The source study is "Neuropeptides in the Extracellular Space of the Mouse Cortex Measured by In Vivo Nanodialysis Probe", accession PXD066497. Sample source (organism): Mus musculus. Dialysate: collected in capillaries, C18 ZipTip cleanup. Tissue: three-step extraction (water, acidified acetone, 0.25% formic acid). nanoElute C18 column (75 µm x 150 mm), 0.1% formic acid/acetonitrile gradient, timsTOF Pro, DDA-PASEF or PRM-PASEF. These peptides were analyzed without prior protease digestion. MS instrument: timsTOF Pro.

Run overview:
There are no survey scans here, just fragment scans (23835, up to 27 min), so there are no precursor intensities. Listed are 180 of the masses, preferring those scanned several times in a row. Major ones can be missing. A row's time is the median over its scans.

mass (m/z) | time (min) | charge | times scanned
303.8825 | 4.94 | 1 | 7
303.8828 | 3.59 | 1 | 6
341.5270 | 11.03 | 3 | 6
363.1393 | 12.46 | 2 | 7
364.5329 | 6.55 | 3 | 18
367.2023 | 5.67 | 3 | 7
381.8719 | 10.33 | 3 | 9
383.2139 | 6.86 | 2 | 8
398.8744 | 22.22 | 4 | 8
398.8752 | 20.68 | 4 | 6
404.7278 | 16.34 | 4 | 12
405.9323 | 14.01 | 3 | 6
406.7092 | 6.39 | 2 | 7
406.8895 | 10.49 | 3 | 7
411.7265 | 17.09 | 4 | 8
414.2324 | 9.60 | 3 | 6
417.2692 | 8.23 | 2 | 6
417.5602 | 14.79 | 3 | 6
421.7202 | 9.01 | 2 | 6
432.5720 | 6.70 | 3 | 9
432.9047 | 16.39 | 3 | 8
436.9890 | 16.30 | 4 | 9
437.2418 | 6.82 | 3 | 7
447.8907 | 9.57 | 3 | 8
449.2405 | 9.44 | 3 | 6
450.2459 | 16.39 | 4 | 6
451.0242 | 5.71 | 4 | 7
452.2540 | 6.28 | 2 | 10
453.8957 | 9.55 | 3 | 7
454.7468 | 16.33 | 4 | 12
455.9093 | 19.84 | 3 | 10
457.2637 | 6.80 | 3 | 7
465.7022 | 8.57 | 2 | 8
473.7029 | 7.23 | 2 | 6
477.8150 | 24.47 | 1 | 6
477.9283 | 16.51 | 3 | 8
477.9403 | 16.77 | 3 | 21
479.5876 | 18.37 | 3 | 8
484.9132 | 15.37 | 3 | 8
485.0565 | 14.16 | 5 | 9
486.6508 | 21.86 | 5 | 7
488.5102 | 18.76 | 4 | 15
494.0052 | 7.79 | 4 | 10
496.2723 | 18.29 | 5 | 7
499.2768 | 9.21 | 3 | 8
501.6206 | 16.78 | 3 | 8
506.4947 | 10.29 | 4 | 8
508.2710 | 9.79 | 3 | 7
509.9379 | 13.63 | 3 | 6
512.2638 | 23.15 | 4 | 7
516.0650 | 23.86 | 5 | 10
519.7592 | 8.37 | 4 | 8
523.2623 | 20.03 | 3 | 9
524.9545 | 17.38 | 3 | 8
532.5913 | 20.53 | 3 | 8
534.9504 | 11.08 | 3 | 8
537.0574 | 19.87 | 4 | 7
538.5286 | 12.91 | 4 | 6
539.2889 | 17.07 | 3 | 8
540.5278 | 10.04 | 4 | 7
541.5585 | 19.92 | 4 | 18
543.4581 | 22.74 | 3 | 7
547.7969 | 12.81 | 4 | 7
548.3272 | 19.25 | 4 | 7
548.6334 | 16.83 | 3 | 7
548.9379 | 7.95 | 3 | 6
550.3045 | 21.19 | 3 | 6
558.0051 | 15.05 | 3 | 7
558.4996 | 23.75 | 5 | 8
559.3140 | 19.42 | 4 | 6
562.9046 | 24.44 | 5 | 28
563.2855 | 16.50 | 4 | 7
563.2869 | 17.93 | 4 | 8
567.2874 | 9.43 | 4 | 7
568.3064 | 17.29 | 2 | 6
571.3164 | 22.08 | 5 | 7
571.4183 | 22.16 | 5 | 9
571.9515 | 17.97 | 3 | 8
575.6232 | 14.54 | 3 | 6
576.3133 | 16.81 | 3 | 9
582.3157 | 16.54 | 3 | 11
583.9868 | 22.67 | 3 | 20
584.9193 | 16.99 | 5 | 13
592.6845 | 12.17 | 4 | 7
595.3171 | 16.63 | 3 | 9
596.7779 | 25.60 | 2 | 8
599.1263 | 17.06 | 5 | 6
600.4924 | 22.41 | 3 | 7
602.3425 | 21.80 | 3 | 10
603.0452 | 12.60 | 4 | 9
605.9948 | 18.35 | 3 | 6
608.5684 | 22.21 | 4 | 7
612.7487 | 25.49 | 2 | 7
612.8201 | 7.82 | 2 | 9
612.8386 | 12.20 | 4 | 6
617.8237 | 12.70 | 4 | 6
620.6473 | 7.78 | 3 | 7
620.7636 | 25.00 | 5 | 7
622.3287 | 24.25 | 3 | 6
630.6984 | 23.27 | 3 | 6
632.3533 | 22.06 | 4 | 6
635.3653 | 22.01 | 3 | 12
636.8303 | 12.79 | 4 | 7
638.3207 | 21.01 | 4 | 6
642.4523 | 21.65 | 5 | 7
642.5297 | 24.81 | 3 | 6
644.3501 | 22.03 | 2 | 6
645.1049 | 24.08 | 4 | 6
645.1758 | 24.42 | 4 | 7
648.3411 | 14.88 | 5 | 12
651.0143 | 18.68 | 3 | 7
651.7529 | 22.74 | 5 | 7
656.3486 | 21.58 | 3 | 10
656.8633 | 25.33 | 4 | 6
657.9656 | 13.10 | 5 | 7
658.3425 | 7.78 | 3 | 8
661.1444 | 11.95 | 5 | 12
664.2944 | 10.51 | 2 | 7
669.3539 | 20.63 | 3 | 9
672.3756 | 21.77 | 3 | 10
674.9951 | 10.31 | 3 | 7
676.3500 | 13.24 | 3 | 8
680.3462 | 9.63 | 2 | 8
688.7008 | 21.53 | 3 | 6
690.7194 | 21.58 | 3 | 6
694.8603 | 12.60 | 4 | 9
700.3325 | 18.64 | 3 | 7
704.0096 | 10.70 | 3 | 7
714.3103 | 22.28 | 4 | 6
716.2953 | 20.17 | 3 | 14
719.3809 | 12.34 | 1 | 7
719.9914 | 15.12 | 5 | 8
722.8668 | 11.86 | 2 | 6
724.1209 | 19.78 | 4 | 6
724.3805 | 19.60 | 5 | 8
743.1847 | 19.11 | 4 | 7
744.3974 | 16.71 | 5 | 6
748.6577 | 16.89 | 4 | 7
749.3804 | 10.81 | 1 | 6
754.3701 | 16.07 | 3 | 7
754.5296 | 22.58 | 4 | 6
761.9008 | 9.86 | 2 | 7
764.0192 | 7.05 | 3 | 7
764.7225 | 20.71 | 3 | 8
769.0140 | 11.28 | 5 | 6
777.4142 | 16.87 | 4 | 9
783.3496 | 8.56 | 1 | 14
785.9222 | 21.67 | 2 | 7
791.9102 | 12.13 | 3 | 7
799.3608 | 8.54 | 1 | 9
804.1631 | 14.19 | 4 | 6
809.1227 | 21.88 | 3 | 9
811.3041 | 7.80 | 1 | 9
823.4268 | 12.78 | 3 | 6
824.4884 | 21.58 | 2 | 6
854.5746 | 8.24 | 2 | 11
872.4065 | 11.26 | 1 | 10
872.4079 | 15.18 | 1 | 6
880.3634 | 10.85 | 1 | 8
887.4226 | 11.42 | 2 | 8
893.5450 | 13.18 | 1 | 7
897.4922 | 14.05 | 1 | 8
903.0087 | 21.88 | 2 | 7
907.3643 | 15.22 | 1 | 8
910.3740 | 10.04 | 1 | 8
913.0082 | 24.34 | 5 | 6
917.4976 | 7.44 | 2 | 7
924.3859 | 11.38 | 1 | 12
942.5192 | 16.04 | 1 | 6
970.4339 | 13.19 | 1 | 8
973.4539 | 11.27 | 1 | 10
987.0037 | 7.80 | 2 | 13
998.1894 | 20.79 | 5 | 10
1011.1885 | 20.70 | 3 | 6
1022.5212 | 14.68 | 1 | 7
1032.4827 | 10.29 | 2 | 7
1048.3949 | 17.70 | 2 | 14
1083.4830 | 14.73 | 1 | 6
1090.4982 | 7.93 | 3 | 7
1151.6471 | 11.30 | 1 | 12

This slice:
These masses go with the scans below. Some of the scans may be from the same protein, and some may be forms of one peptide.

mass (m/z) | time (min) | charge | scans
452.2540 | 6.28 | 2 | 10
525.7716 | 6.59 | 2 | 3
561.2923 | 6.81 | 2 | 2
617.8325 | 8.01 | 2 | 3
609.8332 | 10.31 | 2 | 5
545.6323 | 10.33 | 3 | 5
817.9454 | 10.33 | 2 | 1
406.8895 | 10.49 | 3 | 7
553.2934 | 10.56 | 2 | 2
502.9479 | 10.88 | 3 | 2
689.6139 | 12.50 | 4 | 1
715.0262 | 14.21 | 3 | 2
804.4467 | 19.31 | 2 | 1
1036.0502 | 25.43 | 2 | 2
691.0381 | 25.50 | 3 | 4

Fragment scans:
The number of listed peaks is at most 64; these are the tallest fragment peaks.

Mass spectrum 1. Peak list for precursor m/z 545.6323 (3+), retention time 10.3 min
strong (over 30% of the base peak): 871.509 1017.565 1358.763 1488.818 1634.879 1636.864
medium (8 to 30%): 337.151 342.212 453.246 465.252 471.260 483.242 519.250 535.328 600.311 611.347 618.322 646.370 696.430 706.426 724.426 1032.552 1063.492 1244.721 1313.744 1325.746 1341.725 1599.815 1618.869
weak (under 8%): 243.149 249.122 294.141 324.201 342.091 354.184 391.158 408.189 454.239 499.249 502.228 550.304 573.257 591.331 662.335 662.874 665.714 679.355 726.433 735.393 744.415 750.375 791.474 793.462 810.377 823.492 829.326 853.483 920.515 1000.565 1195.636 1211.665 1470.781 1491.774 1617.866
Ranked matches:
  FENKVPEKQKLFQ - firm
Source protein: Cytochrome c oxidase subunit 7A2, mitochondrial (Cox7a2, P48771)
What each peak is:
  294.141 y2
  535.328 y4
  791.474 y6
  920.515 y7
  1017.565 y8
  1244.721 y10
  1358.763 y11
  744.415 y12^2+
  391.158 b3
  519.250 b4
  618.322 b5
  1341.725 b11
  1488.818 b12
  1000.565 y8-NH3
  550.304 y9-NH3^2+
  735.393 y12-H2O^2+
  502.228 b4-NH3
  600.311 b5-H2O
  1211.665 b10-NH3
  662.874 b11-NH3^2+
  1470.781 b12-H2O
  249.122 a2
  1313.744 a11
  1634.879 precursor
  342.212 NKV internal
  611.347 PEKQK internal
  724.426 PEKQKL internal

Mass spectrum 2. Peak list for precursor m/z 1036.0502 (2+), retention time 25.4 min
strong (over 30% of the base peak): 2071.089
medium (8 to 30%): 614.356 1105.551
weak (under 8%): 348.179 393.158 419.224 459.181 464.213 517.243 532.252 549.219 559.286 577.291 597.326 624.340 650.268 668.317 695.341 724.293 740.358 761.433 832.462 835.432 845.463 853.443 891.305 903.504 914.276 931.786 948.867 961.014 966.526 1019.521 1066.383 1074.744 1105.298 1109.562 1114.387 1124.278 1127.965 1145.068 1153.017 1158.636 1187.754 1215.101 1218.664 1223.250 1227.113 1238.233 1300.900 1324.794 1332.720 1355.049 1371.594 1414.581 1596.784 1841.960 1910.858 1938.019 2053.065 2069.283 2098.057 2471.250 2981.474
Ranked matches:
  GTAYAIYLLAMAAFPKKQN - firm
Source protein: Cytochrome c oxidase subunit 7A2, mitochondrial (Cox7a2, P48771)
What each peak is:
  614.356 y5
  761.433 y6
  832.462 y7
  903.504 y8
  1218.664 y11
  464.213 b5
  577.291 b6
  740.358 b7
  853.443 b8
  966.526 b9
  597.326 y5-NH3
  559.286 b6-H2O
  835.432 b8-H2O
  961.014 b18-H2O^2+
  2071.089 precursor

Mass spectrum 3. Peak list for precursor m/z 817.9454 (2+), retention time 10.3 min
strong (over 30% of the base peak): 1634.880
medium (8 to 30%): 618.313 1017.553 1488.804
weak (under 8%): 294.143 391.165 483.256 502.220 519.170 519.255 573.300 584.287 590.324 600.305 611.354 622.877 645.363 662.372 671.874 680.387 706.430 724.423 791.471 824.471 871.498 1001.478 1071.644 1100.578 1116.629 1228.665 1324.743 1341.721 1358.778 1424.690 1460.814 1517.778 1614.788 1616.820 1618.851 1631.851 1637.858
Same neutral mass as scan 1, in a different charge state and at about the same time. Recurring here: that scan's b3, b4, b5, b12, y2, y6, y8 and y11.
Ranked matches:
  FENKVPEKQKLFQ - firm
Source protein: Cytochrome c oxidase subunit 7A2, mitochondrial (Cox7a2, P48771)
What each peak is:
  294.143 y2
  791.471 y6
  1017.553 y8
  1116.629 y9
  622.877 y10^2+
  1358.778 y11
  391.165 b3
  519.255 b4
  618.313 b5
  1100.578 b9
  1228.665 b10
  1488.804 b12
  502.220 b4-NH3
  600.305 b5-H2O
  1324.743 b11-NH3
  662.372 b11-H2O^2+
  590.324 a5
  1460.814 a12
  1634.880 precursor
  483.256 PEKQ internal

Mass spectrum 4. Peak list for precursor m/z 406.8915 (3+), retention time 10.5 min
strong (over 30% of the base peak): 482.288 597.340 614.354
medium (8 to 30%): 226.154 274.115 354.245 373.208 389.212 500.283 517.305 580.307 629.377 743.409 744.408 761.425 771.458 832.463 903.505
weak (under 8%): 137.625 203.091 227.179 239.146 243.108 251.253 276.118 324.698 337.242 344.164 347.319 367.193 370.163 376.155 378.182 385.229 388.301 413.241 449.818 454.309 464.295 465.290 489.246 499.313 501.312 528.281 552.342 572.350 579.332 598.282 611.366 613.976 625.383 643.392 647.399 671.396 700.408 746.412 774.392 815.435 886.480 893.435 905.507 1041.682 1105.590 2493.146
Against scan 2, this peptide measures about 852.43 Da lighter. Recurring here: that scan's y5, y6, y7 and y8.
Ranked matches:
  LAMAAFPKKQN - firm
Source protein: Cytochrome c oxidase subunit 7A2, mitochondrial (Cox7a2, P48771)
What each peak is:
  389.212 y3
  517.305 y4
  614.354 y5
  761.425 y6
  832.463 y7
  903.505 y8
  1105.590 y10
  243.108 y2-H2O
  500.283 y4-NH3
  597.340 y5-NH3
  744.408 y6-NH3
  815.435 y7-NH3
  886.480 y8-NH3
  226.154 PK internal
  354.245 PKK internal
  501.312 FPKK internal

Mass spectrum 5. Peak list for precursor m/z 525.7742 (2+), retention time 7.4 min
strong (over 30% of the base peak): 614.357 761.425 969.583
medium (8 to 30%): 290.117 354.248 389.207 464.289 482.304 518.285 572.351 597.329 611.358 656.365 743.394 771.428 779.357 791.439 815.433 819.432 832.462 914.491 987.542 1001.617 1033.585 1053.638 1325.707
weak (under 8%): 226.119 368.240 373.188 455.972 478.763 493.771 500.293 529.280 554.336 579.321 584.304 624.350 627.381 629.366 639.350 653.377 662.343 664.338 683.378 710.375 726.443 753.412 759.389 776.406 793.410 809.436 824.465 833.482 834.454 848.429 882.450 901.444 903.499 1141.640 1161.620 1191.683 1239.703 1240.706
Relative to scan 4, the neutral mass is about 168.12 Da lighter. Shared peaks include scan 4's y3, y5, y6, y7 and y8.
Ranked matches:
  M(ox)AAFPKKQN - firm
Source protein: Cytochrome c oxidase subunit 7A2, mitochondrial (Cox7a2, P48771)
What each peak is:
  389.207 y3
  614.357 y5
  761.425 y6
  832.462 y7
  903.499 y8
  290.117 b3
  597.329 y5-NH3
  815.433 y7-NH3
  226.119 b3-CH4SO
  493.771 precursor-CH4SO^2+
  354.248 PKK internal
  482.304 PKKQ internal

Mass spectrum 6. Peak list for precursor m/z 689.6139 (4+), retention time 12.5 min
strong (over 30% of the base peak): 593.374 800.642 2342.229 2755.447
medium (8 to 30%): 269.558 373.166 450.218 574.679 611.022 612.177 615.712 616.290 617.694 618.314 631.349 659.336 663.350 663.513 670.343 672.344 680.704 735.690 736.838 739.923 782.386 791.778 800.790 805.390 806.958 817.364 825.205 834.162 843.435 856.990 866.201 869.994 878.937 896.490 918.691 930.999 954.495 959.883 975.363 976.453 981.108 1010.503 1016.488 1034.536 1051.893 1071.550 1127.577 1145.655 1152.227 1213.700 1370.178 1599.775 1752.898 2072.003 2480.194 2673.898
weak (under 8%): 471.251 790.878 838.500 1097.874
Ranked matches:
  FENKVPEKQKLFQEDNGMPVHLK - tentative
Source protein: Cytochrome c oxidase subunit 7A2, mitochondrial (Cox7a2, P48771), if the peptide is right
What each peak is:
  593.374 y5
  1010.503 y9
  618.314 b5
  954.495 b8-H2O

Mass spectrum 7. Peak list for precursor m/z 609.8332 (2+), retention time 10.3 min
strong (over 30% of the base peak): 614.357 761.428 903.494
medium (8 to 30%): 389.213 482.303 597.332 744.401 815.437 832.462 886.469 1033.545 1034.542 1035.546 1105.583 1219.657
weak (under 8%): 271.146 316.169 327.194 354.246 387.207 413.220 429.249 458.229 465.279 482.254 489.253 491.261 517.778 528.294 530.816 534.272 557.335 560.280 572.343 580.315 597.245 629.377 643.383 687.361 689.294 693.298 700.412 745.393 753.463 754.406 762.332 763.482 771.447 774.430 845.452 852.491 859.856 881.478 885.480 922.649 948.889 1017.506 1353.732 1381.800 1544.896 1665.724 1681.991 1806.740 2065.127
Same neutral mass as scan 4, at another charge and at about the same time. Recurring here: scan 4's y3, y5, y6, y7, y8 and y10.
Ranked matches:
  LAMAAFPKKQN - firm
Source protein: Cytochrome c oxidase subunit 7A2, mitochondrial (Cox7a2, P48771)
What each peak is:
  389.213 y3
  614.357 y5
  761.428 y6
  832.462 y7
  903.494 y8
  1034.542 y9
  517.778 y9^2+
  1105.583 y10
  316.169 b3
  387.207 b4
  597.332 y5-NH3
  744.401 y6-NH3
  815.437 y7-NH3
  886.469 y8-NH3
  1017.506 y9-NH3
  354.246 PKK internal

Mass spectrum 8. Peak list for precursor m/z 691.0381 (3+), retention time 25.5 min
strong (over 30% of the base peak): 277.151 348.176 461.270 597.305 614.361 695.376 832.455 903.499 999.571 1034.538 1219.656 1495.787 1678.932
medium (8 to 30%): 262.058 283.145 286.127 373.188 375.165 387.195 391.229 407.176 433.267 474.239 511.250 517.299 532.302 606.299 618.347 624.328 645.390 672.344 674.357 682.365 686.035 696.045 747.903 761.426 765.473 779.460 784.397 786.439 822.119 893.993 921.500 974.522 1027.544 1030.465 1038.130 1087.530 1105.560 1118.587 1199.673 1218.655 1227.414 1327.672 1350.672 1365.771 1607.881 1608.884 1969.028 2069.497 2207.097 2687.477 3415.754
The same neutral mass as scan 2, in a different charge state and at about the same time. Recurring here: scan 2's y5, y6, y7, y8 and y11.
Ranked matches:
  GTAYAIYLLAMAAFPKKQN - firm
Source protein: Cytochrome c oxidase subunit 7A2, mitochondrial (Cox7a2, P48771)
What each peak is:
  517.299 y4
  614.361 y5
  761.426 y6
  832.455 y7
  903.499 y8
  1034.538 y9
  1105.560 y10
  1218.655 y11
  747.903 y13^2+
  1607.881 y14
  1678.932 y15
  921.500 y16^2+
  375.165 b4-H2O
  461.270 AIYL internal
  511.250 YAIY internal
  1219.656 y11 M+1
  1608.884 y14 M+1

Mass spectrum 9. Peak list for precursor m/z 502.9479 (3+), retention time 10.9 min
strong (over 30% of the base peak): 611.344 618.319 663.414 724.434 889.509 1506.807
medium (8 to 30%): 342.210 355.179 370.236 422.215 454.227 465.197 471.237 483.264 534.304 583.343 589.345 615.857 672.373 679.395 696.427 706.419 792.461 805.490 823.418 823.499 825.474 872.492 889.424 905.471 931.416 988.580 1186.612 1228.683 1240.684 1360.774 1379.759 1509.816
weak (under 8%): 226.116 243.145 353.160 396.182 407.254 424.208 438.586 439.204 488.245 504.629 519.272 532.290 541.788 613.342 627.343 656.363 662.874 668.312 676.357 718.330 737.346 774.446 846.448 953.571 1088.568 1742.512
Compared with scan 1, the neutral mass is about 128.05 Da lighter. The peaks in common include scan 1's b5. Shifted by that mass: that scan's y6 to 663.414 (y5 here), y7 to 792.461 (y6 here), y8 to 889.509 (y7 here).
Ranked matches:
  FENKVPEKQKLF - firm
Source protein: Cytochrome c oxidase subunit 7A2, mitochondrial (Cox7a2, P48771)
What each peak is:
  663.414 y5
  792.461 y6
  889.509 y7
  988.580 y8
  615.857 y10^2+
  618.319 b5
  1228.683 b10
  774.446 y6-H2O
  872.492 y7-NH3
  541.788 b9-H2O^2+
  662.874 b11-NH3^2+
  342.210 NKV internal
  611.344 PEKQK internal
  724.434 PEKQKL internal

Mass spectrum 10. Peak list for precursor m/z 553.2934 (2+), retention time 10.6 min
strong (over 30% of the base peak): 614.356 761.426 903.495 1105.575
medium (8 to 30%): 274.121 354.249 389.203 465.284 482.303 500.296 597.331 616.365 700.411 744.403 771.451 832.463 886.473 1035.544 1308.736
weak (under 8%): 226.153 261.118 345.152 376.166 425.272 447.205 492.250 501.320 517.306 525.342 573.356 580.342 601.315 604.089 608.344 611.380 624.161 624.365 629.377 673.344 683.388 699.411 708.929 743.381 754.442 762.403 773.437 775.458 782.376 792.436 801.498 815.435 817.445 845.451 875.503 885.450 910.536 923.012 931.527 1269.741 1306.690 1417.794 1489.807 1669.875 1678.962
Against scan 7, the neutral mass is about 113.08 Da lighter. The peaks in common include that scan's y5, y6, y7 and y8. Shifted by that mass: that scan's b4 to 274.121 (b3 here).
Ranked matches:
  AMAAFPKKQN - firm
Source protein: Cytochrome c oxidase subunit 7A2, mitochondrial (Cox7a2, P48771)
What each peak is:
  261.118 y2
  517.306 y4
  614.356 y5
  761.426 y6
  832.463 y7
  903.495 y8
  274.121 b3
  597.331 y5-NH3
  744.403 y6-NH3
  815.435 y7-NH3
  886.473 y8-NH3
  1105.575 precursor
  226.153 PK internal
  354.249 PKK internal
  482.303 PKKQ internal

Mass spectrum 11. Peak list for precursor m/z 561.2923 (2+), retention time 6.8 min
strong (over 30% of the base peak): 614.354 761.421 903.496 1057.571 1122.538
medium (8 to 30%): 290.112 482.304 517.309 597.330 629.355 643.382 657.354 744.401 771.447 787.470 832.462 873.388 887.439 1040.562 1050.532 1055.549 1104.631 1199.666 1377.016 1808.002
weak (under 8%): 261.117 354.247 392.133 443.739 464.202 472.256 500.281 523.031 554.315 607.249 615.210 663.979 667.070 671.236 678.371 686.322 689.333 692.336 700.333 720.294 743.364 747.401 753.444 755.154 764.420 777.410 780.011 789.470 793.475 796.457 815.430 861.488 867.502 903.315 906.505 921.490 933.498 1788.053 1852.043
Against scan 10, this peptide measures about 16.00 Da heavier. Recurring here: that scan's y2, y4, y5, y6, y7 and y8. Moved by the same mass: that scan's b3 to 290.112.
Ranked matches:
  AM(ox)AAFPKKQN - firm
Source protein: Cytochrome c oxidase subunit 7A2, mitochondrial (Cox7a2, P48771)
What each peak is:
  261.117 y2
  517.309 y4
  614.354 y5
  761.421 y6
  832.462 y7
  903.496 y8
  1050.532 y9
  290.112 b3
  500.281 y4-NH3
  597.330 y5-NH3
  744.401 y6-NH3
  815.430 y7-NH3
  443.739 y8-NH3^2+
  354.247 PKK internal
  482.304 PKKQ internal

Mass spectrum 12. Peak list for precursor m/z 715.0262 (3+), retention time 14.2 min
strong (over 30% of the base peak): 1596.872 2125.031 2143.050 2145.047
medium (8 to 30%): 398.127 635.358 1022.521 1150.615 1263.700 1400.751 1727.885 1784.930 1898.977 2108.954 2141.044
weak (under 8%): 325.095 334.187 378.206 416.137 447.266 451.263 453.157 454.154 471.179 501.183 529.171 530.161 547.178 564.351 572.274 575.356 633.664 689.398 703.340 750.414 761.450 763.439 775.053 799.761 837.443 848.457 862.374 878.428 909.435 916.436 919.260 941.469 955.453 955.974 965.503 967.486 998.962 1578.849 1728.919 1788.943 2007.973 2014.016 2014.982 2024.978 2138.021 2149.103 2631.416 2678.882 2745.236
Ranked matches:
  EDNGMPVHLKGGASDALLYR - firm
Source protein: Cytochrome c oxidase subunit 7A2, mitochondrial (Cox7a2, P48771)
What each peak is:
  451.263 y3
  564.351 y4
  750.414 y6
  837.443 y7
  965.503 y9
  1022.521 y10
  1150.615 y11
  1263.700 y12
  1400.751 y13
  1596.872 y15
  1727.885 y16
  1784.930 y17
  1898.977 y18
  633.664 y18^3+
  2014.016 y19
  416.137 b4
  547.178 b5
  1578.849 y15-H2O
  941.469 y18-NH3^2+
  398.127 b4-H2O
  529.171 b5-H2O
  530.161 b5-NH3
  2143.050 precursor
  334.187 PVH internal
  447.266 PVHL internal

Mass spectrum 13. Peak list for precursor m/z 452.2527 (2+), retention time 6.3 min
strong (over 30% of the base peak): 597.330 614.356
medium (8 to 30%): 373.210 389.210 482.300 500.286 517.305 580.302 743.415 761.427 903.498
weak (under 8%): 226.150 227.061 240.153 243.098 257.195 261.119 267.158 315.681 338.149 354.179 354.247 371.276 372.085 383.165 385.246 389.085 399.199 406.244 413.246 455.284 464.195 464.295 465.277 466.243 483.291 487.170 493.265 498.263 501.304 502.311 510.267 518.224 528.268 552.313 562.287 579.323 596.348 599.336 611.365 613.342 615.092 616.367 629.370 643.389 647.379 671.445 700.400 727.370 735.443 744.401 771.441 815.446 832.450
Against scan 10, this peptide measures about 202.08 Da lighter. Shared peaks include that scan's y2, y4, y5, y6 and y7.
Ranked matches:
  AAFPKKQN - firm
Source protein: Cytochrome c oxidase subunit 7A2, mitochondrial (Cox7a2, P48771)
What each peak is:
  261.119 y2
  389.210 y3
  517.305 y4
  614.356 y5
  761.427 y6
  832.450 y7
  643.389 b6
  771.441 b7
  500.286 y4-NH3
  597.330 y5-NH3
  744.401 y6-NH3
  815.446 y7-NH3
  498.263 b5-NH3
  903.498 precursor
  257.195 KK internal
  354.247 PKK internal

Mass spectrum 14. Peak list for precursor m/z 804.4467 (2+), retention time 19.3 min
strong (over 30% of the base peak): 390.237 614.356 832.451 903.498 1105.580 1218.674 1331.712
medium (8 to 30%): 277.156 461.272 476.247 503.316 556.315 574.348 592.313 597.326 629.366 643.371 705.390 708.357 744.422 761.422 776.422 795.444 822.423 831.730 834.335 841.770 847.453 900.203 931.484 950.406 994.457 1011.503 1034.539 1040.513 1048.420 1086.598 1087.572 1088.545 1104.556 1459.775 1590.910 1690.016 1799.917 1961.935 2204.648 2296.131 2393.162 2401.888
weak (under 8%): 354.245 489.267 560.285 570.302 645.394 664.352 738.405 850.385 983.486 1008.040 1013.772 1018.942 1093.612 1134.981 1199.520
Relative to scan 4, the neutral mass is about 389.23 Da heavier. Shared peaks include that scan's y5, y6, y7, y8 and y10.
Ranked matches:
  IYLLAMAAFPKKQN - firm
Source protein: Cytochrome c oxidase subunit 7A2, mitochondrial (Cox7a2, P48771)
What each peak is:
  614.356 y5
  761.422 y6
  832.451 y7
  903.498 y8
  1034.539 y9
  1105.580 y10
  1218.674 y11
  277.156 b2
  390.237 b3
  503.316 b4
  574.348 b5
  705.390 b6
  776.422 b7
  847.453 b8
  738.405 b13^2+
  597.326 y5-NH3
  1088.545 y10-NH3
  795.444 precursor-H2O^2+
  354.245 PKK internal
  461.272 YLLA internal

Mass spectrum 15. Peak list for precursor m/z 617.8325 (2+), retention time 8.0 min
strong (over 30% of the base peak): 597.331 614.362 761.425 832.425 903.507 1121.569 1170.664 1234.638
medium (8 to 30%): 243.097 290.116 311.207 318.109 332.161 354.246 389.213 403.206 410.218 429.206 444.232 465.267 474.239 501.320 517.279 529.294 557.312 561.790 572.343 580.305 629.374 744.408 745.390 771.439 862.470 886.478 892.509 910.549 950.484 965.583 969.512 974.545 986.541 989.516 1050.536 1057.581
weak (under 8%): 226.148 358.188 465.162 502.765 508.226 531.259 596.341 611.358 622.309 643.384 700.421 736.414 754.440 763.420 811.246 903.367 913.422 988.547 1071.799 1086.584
Against scan 4, the neutral mass is about 16.00 Da heavier. Shared peaks include scan 4's y3, y5, y6 and y8. Shifted by that mass: scan 4's y10 to 1121.569.
Ranked matches:
  LAM(ox)AAFPKKQN - firm
Source protein: Cytochrome c oxidase subunit 7A2, mitochondrial (Cox7a2, P48771)
What each peak is:
  389.213 y3
  614.362 y5
  761.425 y6
  903.507 y8
  1050.536 y9
  1121.569 y10
  332.161 b3
  403.206 b4
  474.239 b5
  974.545 b9
  597.331 y5-NH3
  744.408 y6-NH3
  886.478 y8-NH3
  986.541 y9-CH4SO
  1057.581 y10-CH4SO
  910.549 b9-CH4SO
  290.116 AM(ox)A internal
  354.246 PKK internal
  501.320 FPKK internal

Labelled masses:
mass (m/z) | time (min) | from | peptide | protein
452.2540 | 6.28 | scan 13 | AAFPKKQN | Cox7a2
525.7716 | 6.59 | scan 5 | M(ox)AAFPKKQN | Cox7a2
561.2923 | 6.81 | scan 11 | AM(ox)AAFPKKQN | Cox7a2
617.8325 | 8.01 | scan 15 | LAM(ox)AAFPKKQN | Cox7a2
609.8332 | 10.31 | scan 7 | LAMAAFPKKQN | Cox7a2
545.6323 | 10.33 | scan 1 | FENKVPEKQKLFQ | Cox7a2
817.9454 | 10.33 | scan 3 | FENKVPEKQKLFQ | Cox7a2
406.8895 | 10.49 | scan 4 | LAMAAFPKKQN | Cox7a2
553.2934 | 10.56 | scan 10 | AMAAFPKKQN | Cox7a2
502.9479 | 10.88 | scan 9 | FENKVPEKQKLF | Cox7a2
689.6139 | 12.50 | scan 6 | FENKVPEKQKLFQEDNGMPVHLK (uncertain) | Cox7a2, if the peptide is right
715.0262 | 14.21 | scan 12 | EDNGMPVHLKGGASDALLYR | Cox7a2
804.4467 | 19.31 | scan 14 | IYLLAMAAFPKKQN | Cox7a2
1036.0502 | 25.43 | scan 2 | GTAYAIYLLAMAAFPKKQN | Cox7a2
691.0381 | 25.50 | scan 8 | GTAYAIYLLAMAAFPKKQN | Cox7a2

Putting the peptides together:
- Scans 1, 2, 3, 4, 5, 7, 8, 9, 10, 11, 12, 13, 14 and 15: 9 peptides of Cytochrome c oxidase subunit 7A2, mitochondrial (Cox7a2, P48771). These scans cover residues 24-56 and 65-83 of its 83 residues. Scan 6 may belong here too.